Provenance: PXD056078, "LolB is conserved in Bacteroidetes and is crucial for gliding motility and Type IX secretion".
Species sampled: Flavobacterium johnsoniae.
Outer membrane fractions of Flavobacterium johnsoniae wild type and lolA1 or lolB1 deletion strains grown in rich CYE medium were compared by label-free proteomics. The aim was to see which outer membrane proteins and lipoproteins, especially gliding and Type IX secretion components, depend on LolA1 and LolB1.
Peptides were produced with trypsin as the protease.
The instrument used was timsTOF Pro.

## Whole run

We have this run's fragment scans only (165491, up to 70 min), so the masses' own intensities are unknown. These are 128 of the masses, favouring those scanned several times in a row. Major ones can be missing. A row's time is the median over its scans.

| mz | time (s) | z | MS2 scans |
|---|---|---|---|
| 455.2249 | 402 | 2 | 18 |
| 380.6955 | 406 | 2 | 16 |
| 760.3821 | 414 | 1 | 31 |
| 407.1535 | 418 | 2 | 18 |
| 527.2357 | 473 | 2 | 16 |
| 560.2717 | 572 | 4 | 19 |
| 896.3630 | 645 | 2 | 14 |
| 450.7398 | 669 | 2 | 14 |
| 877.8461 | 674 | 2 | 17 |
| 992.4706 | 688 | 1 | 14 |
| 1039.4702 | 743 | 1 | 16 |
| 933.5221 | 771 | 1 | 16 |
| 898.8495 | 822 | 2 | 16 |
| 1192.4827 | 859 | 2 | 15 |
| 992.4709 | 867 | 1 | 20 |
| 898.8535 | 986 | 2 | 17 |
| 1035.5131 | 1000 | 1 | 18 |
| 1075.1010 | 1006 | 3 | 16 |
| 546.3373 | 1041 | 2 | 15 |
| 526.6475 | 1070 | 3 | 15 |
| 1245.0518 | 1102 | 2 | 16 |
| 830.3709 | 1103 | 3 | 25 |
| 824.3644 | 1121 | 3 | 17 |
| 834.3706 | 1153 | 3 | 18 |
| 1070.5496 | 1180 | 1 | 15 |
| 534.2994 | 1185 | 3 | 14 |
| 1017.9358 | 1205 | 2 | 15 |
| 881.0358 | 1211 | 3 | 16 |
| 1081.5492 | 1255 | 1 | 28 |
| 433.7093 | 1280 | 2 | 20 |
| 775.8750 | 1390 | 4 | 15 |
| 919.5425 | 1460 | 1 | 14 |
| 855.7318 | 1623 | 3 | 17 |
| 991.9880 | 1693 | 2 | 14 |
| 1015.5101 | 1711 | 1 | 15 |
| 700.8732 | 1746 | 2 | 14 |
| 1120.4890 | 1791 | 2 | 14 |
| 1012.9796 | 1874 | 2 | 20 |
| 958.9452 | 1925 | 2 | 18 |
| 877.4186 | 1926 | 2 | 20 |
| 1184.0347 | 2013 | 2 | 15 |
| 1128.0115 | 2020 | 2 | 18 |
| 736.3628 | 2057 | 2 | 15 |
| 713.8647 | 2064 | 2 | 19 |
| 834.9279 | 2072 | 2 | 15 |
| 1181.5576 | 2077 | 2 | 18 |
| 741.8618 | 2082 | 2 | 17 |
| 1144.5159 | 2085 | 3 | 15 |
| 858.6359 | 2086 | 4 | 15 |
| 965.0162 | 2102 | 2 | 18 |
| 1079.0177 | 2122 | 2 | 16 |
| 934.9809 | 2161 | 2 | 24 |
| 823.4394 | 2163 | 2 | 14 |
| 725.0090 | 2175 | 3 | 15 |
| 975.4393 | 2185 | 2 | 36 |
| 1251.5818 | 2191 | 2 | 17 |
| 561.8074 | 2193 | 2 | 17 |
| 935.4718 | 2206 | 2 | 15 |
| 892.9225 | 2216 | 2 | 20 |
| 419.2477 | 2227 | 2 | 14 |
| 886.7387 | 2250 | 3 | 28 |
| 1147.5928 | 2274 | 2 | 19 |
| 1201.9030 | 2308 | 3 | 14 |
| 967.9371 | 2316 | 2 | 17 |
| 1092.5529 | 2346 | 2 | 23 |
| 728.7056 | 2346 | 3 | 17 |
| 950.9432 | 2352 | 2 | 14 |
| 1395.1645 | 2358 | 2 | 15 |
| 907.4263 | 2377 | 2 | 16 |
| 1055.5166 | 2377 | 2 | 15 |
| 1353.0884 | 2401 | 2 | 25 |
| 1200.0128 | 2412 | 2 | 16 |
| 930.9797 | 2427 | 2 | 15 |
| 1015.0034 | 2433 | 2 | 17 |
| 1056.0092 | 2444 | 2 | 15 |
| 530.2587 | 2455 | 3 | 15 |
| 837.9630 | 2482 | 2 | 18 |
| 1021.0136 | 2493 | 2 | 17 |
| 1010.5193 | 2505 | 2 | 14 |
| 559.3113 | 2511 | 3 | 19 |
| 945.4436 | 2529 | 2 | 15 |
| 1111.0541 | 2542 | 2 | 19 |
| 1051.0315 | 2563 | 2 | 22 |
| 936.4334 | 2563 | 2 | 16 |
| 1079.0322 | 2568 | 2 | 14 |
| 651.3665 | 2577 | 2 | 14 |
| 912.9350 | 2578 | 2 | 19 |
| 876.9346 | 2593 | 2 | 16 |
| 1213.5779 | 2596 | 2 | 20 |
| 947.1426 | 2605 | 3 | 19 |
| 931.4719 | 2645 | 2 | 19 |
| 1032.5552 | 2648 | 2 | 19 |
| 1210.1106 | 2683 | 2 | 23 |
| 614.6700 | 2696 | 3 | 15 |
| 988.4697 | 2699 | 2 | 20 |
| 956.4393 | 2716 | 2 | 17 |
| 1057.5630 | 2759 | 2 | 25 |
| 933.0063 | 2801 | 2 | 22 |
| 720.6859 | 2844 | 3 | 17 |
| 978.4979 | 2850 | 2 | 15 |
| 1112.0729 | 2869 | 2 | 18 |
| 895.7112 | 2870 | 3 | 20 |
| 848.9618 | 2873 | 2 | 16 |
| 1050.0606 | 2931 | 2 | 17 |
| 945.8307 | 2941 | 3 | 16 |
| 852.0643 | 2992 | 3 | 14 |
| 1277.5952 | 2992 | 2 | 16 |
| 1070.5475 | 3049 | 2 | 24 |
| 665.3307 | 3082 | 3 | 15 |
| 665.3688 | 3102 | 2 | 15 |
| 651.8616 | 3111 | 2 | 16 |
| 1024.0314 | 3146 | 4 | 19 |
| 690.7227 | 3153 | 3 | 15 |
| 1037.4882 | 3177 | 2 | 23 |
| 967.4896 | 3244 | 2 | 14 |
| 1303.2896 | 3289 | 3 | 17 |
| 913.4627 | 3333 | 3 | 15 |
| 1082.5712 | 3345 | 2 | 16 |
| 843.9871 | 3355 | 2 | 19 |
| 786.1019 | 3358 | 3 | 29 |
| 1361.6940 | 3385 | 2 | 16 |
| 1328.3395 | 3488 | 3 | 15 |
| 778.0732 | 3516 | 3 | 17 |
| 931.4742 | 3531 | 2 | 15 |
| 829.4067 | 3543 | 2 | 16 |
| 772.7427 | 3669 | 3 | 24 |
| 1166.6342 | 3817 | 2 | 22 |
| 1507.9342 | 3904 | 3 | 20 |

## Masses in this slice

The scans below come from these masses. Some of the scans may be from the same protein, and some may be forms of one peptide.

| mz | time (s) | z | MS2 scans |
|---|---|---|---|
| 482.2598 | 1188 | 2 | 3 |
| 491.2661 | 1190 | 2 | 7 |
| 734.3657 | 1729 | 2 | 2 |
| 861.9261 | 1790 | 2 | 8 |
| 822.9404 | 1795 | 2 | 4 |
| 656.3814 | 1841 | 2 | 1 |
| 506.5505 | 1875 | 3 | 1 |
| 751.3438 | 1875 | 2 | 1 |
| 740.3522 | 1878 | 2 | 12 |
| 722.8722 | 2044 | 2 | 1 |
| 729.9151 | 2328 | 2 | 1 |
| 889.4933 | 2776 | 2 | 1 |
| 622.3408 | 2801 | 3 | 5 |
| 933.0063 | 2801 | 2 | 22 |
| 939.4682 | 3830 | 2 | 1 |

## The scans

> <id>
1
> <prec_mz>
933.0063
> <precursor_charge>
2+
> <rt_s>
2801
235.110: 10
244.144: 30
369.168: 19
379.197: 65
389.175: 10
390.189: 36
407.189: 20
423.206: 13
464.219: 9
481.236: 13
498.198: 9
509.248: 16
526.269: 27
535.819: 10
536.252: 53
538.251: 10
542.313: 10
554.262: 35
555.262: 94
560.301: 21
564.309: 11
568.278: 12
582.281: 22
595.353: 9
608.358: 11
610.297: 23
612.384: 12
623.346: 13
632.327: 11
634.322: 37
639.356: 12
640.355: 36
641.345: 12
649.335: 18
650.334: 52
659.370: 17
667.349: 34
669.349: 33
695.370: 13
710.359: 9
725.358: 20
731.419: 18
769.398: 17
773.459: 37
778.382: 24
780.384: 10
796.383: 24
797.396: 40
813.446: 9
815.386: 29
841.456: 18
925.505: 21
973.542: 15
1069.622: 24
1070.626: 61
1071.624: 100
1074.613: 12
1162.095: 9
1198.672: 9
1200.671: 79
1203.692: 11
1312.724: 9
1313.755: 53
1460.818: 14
Plausible peptides:
1. SVGYFIEPTVIVTTNPK (prob. 90%)
Fragment assignments:
- a4, 379.20
- b4-H2O, 389.18
- b4, 407.19
- b5-H2O, 536.25
- b5, 554.26
- y5, 560.30
- b6-H2O, 649.34
- y6, 659.37
- b6, 667.35
- b7-H2O, 778.38
- b7, 796.38
- y10, 1069.62
- y11, 1198.67

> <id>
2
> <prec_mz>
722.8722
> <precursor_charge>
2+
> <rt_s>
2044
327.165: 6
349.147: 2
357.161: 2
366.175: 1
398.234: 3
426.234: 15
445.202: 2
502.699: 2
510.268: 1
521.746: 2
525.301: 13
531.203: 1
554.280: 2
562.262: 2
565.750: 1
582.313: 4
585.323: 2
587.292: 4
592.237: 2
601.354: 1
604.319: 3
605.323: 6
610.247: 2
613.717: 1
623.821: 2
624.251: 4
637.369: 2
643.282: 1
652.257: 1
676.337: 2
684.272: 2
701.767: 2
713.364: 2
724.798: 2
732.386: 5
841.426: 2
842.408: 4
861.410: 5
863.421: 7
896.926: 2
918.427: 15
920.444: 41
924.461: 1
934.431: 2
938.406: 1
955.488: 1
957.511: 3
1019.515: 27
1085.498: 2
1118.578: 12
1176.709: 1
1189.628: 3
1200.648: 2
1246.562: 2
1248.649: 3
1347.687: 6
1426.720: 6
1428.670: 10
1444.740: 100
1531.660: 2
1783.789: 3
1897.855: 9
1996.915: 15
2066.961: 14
Plausible peptides:
1. PTGAVVGMQPFGGAR (prob. 99%)
Fragment assignments:
- b4, 327.17
- MQP internal, 357.16
- b5, 426.23
- y10^2+, 510.27
- b6, 525.30
- y6-NH3, 587.29
- y6, 604.32
- y13^2+, 623.82
- b8, 713.36
- y7, 732.39
- b9, 841.43
- y8, 863.42
- y9, 920.44
- y10, 1019.52
- y11, 1118.58
- y12, 1189.63
- y14, 1347.69
- p, 1444.74

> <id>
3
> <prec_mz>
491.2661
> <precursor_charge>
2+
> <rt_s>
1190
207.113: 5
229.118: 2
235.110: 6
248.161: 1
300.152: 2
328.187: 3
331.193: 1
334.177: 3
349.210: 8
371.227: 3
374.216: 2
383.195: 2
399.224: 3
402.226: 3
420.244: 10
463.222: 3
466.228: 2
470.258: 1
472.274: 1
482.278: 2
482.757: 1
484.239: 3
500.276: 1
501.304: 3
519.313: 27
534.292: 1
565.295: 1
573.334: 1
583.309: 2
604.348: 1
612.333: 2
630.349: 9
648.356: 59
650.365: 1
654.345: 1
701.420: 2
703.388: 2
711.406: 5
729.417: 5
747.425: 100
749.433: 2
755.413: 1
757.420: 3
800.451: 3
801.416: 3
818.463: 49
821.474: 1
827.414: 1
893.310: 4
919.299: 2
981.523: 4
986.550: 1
Plausible peptides:
1. YAVEVATTK (prob. 99%)
Fragment assignments:
- a2, 207.11
- VE internal, 229.12
- b2, 235.11
- y2, 248.16
- VEV internal, 328.19
- y3-H2O, 331.19
- b3, 334.18
- y3, 349.21
- y7^2+, 374.22
- AVEV internal, 399.22
- y4, 420.24
- b4, 463.22
- p-NH3^2+, 482.76
- y5-H2O, 501.30
- y5, 519.31
- y6-H2O, 630.35
- y6, 648.36
- y7-H2O, 729.42
- y7, 747.43
- y8-H2O, 800.45
- y8, 818.46
- p, 981.52

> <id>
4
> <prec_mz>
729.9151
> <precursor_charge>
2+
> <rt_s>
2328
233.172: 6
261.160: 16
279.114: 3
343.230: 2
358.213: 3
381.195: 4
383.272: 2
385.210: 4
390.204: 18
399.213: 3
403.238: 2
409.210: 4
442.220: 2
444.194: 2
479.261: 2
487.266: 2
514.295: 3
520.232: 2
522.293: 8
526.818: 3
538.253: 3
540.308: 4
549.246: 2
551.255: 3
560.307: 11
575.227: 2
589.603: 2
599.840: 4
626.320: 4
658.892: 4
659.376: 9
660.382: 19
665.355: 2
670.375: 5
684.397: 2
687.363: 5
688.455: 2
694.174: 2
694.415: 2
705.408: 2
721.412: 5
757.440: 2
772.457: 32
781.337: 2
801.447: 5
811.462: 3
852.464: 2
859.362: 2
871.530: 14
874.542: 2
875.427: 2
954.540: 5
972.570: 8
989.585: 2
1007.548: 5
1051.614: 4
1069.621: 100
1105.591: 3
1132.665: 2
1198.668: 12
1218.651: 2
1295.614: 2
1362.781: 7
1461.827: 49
Compared with scan 1, this peptide measures about 406.18 Da lighter. Recurring here: scan 1's y5, y6, y10 and y11. Moved by the same mass: that scan's b6 to 261.16 (b2 here), b7 to 390.20 (b3 here).
Plausible peptides:
1. FIEPTVIVTTNPK (prob. 99%)
Fragment assignments:
- b2, 261.16
- y3, 358.21
- b3, 390.20
- y5, 560.31
- y11^2+, 599.84
- y6, 659.38
- b6, 687.36
- p-NH3^2+, 721.41
- y7, 772.46
- y8, 871.53
- y9, 972.57
- y10-H2O, 1051.61
- y10, 1069.62
- y11, 1198.67

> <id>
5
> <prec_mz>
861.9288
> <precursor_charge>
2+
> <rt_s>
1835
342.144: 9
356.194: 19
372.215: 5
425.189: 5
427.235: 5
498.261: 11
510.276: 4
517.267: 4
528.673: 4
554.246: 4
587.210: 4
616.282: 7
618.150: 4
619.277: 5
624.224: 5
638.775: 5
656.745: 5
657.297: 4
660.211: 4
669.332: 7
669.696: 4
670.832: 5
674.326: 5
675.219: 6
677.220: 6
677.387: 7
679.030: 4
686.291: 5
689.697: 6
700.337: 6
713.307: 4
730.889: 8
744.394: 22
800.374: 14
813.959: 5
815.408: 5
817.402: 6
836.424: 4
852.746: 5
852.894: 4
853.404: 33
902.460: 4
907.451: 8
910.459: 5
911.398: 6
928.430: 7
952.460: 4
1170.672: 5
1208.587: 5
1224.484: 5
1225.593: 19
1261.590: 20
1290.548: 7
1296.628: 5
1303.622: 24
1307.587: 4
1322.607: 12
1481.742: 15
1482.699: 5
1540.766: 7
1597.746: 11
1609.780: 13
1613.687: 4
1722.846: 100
Plausible peptides:
1. LQNAAGNFYINDKPTG (prob. 99%)
Fragment assignments:
- b3, 356.19
- b4, 427.24
- b5, 498.26
- y5, 517.27
- b7, 669.33
- y7, 744.39
- b15-H2O^2+, 815.41
- p-NH3^2+, 853.40
- y8, 907.45
- y11-NH3, 1208.59
- y11, 1225.59
- y12, 1296.63
- b12-H2O, 1303.62
- y15, 1609.78
- p, 1722.85

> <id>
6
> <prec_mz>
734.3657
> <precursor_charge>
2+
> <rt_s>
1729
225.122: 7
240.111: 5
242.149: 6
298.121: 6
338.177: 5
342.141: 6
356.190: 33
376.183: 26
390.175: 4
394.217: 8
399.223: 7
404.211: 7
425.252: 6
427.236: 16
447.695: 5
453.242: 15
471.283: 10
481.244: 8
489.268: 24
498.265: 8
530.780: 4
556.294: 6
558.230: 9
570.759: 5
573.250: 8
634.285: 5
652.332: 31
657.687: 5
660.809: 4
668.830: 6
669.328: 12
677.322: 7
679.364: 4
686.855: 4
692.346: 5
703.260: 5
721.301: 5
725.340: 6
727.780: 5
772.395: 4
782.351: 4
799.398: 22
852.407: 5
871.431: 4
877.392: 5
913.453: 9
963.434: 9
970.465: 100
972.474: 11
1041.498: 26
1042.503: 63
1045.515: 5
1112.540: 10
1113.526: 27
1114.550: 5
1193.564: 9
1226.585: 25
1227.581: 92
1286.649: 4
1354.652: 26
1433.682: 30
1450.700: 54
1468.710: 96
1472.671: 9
Relative to scan 5, the neutral mass is about 255.13 Da lighter. Recurring here: that scan's b3, b4, b5 and b7. Moved by the same mass: that scan's y7 to 489.27 (y4 here), y8 to 652.33 (y5 here), y11 to 970.47 (y8 here), y12 to 1041.50 (y9 here), y15 to 1354.65 (y12 here).
Plausible peptides:
1. LQNAAGNFYINDK (prob. 99%)
Fragment assignments:
- b2-NH3, 225.12
- b2, 242.15
- b3-H2O, 338.18
- b3, 356.19
- y3, 376.18
- AGNF internal, 390.18
- b4, 427.24
- b5-NH3, 481.24
- y4, 489.27
- b5, 498.27
- y5, 652.33
- y12-H2O^2+, 668.83
- b7, 669.33
- y6, 799.40
- y7, 913.45
- y8, 970.47
- y9, 1041.50
- y10, 1112.54
- y11, 1226.59
- y12, 1354.65

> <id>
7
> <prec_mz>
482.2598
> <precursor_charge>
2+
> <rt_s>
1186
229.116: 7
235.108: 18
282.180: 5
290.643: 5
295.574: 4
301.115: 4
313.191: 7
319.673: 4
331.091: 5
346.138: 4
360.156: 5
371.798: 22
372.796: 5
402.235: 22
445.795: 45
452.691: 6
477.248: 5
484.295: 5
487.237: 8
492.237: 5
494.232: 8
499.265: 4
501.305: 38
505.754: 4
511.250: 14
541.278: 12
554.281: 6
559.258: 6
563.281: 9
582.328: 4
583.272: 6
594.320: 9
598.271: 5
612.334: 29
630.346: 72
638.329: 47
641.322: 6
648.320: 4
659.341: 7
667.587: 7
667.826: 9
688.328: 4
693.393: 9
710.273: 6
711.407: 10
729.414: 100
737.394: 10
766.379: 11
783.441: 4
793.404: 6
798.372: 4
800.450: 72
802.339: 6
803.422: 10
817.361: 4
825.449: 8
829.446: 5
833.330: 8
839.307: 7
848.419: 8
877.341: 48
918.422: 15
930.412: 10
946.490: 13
Plausible peptides:
1. YAVEVAT(-h2o)TK (prob. 45%)
2. YAVEVATT(-h2o)K (prob. 45%)
These differ only in where the modification sits.
Fragment assignments (first sequence):
- b2, 235.11
- y3-H2O, 313.19
- y4, 402.24
- y5, 501.31
- y6-H2O, 612.33
- y6, 630.35
- y7-H2O, 711.41
- y7, 729.41
- y8, 800.45

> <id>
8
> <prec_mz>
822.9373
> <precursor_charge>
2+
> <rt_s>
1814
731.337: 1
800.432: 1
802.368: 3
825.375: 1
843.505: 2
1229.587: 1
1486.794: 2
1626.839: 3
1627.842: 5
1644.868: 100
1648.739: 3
Plausible peptides:
1. ASGTNDK(cam)AGSALNLLR (prob. 35%)
Fragment assignments:
- b7, 731.34
- b8, 802.37
- y8, 843.51
- y14, 1486.79
- p, 1644.87

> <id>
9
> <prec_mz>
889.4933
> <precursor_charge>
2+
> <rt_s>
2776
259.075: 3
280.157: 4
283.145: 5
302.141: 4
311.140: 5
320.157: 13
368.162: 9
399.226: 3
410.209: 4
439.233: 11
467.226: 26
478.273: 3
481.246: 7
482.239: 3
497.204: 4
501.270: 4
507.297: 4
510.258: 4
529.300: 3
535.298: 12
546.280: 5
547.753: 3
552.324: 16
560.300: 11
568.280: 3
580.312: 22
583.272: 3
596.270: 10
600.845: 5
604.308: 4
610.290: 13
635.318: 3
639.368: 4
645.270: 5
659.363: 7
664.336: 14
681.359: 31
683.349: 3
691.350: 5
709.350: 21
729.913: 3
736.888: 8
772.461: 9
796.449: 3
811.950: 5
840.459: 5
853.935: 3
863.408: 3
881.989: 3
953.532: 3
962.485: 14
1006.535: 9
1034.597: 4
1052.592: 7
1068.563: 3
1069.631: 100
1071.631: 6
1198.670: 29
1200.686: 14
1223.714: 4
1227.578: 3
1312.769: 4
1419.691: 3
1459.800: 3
Against scan 1, this peptide measures about 87.03 Da lighter. Shared peaks include scan 1's y5, y6, y10 and y11. Moved by the same mass: scan 1's b4 to 320.16 (b3 here), b5 to 467.23 (b4 here), b6 to 580.31 (b5 here), b7 to 709.35 (b6 here).
Plausible peptides:
1. VGYFIEPTVIVTTNPK (prob. 90%)
Fragment assignments:
- YF-CO internal, 283.15
- YF internal, 311.14
- b3, 320.16
- GYF internal, 368.16
- a4, 439.23
- b4, 467.23
- y9-NH3^2+, 478.27
- GYFI internal, 481.25
- y5, 560.30
- b5, 580.31
- y6, 659.36
- a6, 681.36
- b6-H2O, 691.35
- b6, 709.35
- y13^2+, 729.91
- y7, 772.46
- b9, 1006.54
- y10-NH3, 1052.59
- y10, 1069.63
- y11, 1198.67
- b11-H2O, 1200.69

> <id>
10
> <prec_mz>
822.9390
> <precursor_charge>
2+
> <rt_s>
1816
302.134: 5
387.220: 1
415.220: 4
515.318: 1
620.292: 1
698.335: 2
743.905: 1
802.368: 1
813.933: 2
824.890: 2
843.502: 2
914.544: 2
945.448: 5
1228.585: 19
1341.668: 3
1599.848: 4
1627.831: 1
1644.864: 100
Plausible peptides:
1. ASGTNDK(cam)AGSALNLLR (prob. 35%)
Fragment assignments:
- y14^2+, 743.91
- b8, 802.37
- p-H2O^2+, 813.93
- y8, 843.50
- y9, 914.54
- p, 1644.86

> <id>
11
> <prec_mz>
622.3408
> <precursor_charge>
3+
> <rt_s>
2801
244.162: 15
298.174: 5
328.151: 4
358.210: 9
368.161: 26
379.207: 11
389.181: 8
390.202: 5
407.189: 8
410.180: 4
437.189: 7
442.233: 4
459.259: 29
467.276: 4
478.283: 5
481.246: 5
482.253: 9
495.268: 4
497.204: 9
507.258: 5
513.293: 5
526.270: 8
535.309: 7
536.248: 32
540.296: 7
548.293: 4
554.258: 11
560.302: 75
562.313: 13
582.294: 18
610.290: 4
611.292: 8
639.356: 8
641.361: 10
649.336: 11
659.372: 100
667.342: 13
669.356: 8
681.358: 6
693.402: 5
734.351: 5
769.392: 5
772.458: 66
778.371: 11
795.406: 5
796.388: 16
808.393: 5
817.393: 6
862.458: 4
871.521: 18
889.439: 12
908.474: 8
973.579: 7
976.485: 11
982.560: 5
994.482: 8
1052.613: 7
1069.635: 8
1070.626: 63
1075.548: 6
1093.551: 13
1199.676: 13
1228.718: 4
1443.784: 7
The same neutral mass as scan 1, in a different charge state and at about the same time. Recurring here: scan 1's b4, b5, b6, b7, y5, y6 and y10.
Plausible peptides:
1. SVGYFIEPTVIVTTNPK (prob. 99%)
Fragment assignments:
- y2, 244.16
- PTV internal, 298.17
- EPT internal, 328.15
- y3, 358.21
- GYF internal, 368.16
- b4-H2O, 389.18
- FIE internal, 390.20
- b4, 407.19
- y4-NH3, 442.23
- y4, 459.26
- y9-NH3^2+, 478.28
- GYFI internal, 481.25
- y10^2+, 535.31
- b5-H2O, 536.25
- b5, 554.26
- y5, 560.30
- y6-H2O, 641.36
- b6-H2O, 649.34
- y6, 659.37
- b6, 667.34
- y7, 772.46
- b7-H2O, 778.37
- b7, 796.39
- y8, 871.52
- b9-H2O, 976.49
- b9, 994.48
- y10-NH3, 1052.61
- y10, 1069.64
- b10-H2O, 1075.55
- b10, 1093.55

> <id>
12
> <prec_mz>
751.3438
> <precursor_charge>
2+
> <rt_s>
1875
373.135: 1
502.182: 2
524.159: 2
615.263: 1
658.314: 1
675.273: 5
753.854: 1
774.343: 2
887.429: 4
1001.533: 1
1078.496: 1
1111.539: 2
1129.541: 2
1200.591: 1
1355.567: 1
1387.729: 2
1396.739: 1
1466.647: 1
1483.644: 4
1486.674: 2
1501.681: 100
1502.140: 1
Plausible peptides:
1. DADAEIIVGGNYDK, carrying a sodium ion in place of a proton (+21.982 Da) at an undetermined site (prob. 90%)
Fragment assignments:
- b4, 373.14
- b5, 502.18
- b6, 615.26
- y12^2+, 658.31
- y6, 675.27
- y7, 774.34
- y8, 887.43
- y10-H2O, 1111.54
- y10, 1129.54
- y11, 1200.59
- b13, 1355.57
- p, 1501.68

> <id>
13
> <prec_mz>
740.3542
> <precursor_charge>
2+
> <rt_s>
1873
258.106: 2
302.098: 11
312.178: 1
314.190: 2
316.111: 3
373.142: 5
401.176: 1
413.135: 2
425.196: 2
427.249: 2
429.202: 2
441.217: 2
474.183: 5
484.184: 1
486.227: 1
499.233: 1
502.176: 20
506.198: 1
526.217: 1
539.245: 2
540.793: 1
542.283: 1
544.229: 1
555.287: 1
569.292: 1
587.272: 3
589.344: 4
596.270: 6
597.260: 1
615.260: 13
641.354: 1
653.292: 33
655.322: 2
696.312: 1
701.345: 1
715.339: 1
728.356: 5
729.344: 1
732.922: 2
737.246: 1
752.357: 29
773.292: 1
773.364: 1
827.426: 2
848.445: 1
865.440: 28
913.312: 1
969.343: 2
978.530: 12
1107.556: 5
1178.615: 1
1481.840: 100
Compared with scan 12, this peptide measures about 21.98 Da lighter. The peaks in common include that scan's b4, b5 and b6. Shifted by that mass: that scan's y6 to 653.29, y7 to 752.36, y8 to 865.44, y10 to 1107.56, y11 to 1178.62.
Plausible peptides:
1. DADAEIIVGGNYDK (prob. 99%)
Fragment assignments:
- ADA internal, 258.11
- b3, 302.10
- DAE internal, 316.11
- b4, 373.14
- y3, 425.20
- a5, 474.18
- b5, 502.18
- y4, 539.25
- y5, 596.27
- b6-H2O, 597.26
- b6, 615.26
- y6, 653.29
- b7, 728.36
- y7, 752.36
- b8, 827.43
- y8, 865.44
- y9, 978.53
- y10, 1107.56
- y11, 1178.62

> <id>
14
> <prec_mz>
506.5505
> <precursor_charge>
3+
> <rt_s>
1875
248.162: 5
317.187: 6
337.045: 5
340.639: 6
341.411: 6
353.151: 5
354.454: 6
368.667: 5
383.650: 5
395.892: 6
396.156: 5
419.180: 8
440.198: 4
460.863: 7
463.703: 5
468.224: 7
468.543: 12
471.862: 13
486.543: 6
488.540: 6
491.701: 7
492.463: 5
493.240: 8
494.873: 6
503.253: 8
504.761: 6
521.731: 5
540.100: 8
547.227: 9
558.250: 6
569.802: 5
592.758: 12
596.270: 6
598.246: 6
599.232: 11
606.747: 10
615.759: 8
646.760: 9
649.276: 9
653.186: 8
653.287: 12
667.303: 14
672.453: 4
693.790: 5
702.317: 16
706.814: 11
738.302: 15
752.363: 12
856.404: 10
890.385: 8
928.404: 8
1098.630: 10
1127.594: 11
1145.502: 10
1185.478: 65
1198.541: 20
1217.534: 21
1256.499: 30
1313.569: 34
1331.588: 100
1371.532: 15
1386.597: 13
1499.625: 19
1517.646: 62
Relative to scan 13, this peptide measures about 37.94 Da heavier. The peaks in common include scan 13's y5, y6 and y7. Shifted by that mass: that scan's y10 to 1145.50.
Plausible peptides:
1. DADAEIIVGGNYDK plus a calcium ion in place of two protons (+37.947 Da), site not determined (prob. 90%)
Fragment assignments:
- y5, 596.27
- y6, 653.29
- y7, 752.36
- y10, 1145.50
- y11-H2O, 1198.54
- b12, 1256.50
- y12-H2O, 1313.57
- y12, 1331.59
- b13, 1371.53
- p, 1517.65

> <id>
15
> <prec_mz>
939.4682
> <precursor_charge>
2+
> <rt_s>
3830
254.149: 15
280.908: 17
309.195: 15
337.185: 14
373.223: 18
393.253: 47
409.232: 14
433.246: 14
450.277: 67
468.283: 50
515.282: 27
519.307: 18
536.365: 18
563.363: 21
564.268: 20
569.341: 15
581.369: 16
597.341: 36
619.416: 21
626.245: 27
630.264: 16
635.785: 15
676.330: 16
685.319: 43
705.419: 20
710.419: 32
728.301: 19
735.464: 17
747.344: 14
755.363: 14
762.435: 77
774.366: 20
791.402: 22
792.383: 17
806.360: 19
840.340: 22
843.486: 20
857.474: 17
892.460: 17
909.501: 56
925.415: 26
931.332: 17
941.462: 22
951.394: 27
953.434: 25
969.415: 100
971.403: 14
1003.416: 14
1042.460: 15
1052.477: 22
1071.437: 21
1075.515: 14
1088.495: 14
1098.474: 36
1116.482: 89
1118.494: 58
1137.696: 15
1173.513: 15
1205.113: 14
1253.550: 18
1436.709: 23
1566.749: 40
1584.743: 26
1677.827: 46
Plausible peptides:
1. YTTMETELFGPVITIY (prob. 90%)
Fragment assignments:
- GPV internal, 254.15
- b5, 626.25
- y6, 705.42
- y7, 762.44
- y8, 909.50
- b8-H2O, 951.39
- b8, 969.42
- a9, 1088.50
- b9-H2O, 1098.47
- b9, 1116.48
- b10, 1173.51

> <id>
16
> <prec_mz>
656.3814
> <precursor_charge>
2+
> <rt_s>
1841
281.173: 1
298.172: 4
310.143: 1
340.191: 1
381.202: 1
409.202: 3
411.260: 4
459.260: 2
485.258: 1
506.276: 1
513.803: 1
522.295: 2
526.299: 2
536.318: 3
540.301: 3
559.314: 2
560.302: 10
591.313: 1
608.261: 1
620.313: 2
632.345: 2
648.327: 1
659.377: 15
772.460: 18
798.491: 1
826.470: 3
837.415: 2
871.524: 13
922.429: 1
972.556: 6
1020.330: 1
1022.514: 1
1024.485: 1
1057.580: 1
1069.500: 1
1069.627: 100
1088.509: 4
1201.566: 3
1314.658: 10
Compared with scan 4, the neutral mass is about 147.07 Da lighter. Recurring here: scan 4's y5, y6, y7, y8, y9 and y10. Shifted by that mass: scan 4's b6 to 540.30 (b5 here).
Plausible peptides:
1. IEPTVIVTTNPK (prob. 99%)
Fragment assignments:
- b3, 340.19
- PTVI internal, 411.26
- y4, 459.26
- b5-H2O, 522.30
- b5, 540.30
- y5, 560.30
- y11-NH3^2+, 591.31
- y6, 659.38
- y7, 772.46
- y8, 871.52
- y9, 972.56
- y10, 1069.63

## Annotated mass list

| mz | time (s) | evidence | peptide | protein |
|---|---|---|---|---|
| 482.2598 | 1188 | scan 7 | YAVEVAT(-h2o)TK (site uncertain) | L-glutamate gamma-semialdehyde dehydrogenase (A0A1M5FX64) |
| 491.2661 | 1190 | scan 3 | YAVEVATTK | L-glutamate gamma-semialdehyde dehydrogenase (A0A1M5FX64) |
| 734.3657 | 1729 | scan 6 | LQNAAGNFYINDK | L-glutamate gamma-semialdehyde dehydrogenase (A0A1M5FX64) |
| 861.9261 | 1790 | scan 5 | LQNAAGNFYINDKPTG | L-glutamate gamma-semialdehyde dehydrogenase (A0A1M5FX64) |
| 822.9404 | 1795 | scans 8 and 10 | ASGTNDK(cam)AGSALNLLR (only a guess) | L-glutamate gamma-semialdehyde dehydrogenase (A0A1M5FX64), if the peptide is right |
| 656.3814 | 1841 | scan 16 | IEPTVIVTTNPK | L-glutamate gamma-semialdehyde dehydrogenase (A0A1M5FX64) |
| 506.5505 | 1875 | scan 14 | DADAEIIVGGNYDK with a calcium ion in place of two protons (+37.947 Da) (unlocalised) | L-glutamate gamma-semialdehyde dehydrogenase (A0A1M5FX64) |
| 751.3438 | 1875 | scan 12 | DADAEIIVGGNYDK + a sodium ion in place of a proton (+21.982 Da) (site open) | L-glutamate gamma-semialdehyde dehydrogenase (A0A1M5FX64) |
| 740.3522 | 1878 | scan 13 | DADAEIIVGGNYDK | L-glutamate gamma-semialdehyde dehydrogenase (A0A1M5FX64) |
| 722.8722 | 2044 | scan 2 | PTGAVVGMQPFGGAR | L-glutamate gamma-semialdehyde dehydrogenase (A0A1M5FX64) |
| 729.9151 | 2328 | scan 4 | FIEPTVIVTTNPK | L-glutamate gamma-semialdehyde dehydrogenase (A0A1M5FX64) |
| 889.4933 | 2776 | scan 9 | VGYFIEPTVIVTTNPK | L-glutamate gamma-semialdehyde dehydrogenase (A0A1M5FX64) |
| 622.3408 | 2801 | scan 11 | SVGYFIEPTVIVTTNPK | L-glutamate gamma-semialdehyde dehydrogenase (A0A1M5FX64) |
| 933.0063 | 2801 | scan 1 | SVGYFIEPTVIVTTNPK | L-glutamate gamma-semialdehyde dehydrogenase (A0A1M5FX64) |
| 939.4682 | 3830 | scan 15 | YTTMETELFGPVITIY | L-glutamate gamma-semialdehyde dehydrogenase (A0A1M5FX64) |

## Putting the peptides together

- Scans 1, 2, 3, 4, 5, 6, 7, 9, 11, 12, 13, 14, 15 and 16: 10 peptides of L-glutamate gamma-semialdehyde dehydrogenase (SAMN05444388_101152, A0A1M5FX64). These scans cover residues 388-434 and 466-502 of its 541 residues. Scans 8 and 10 may belong here too.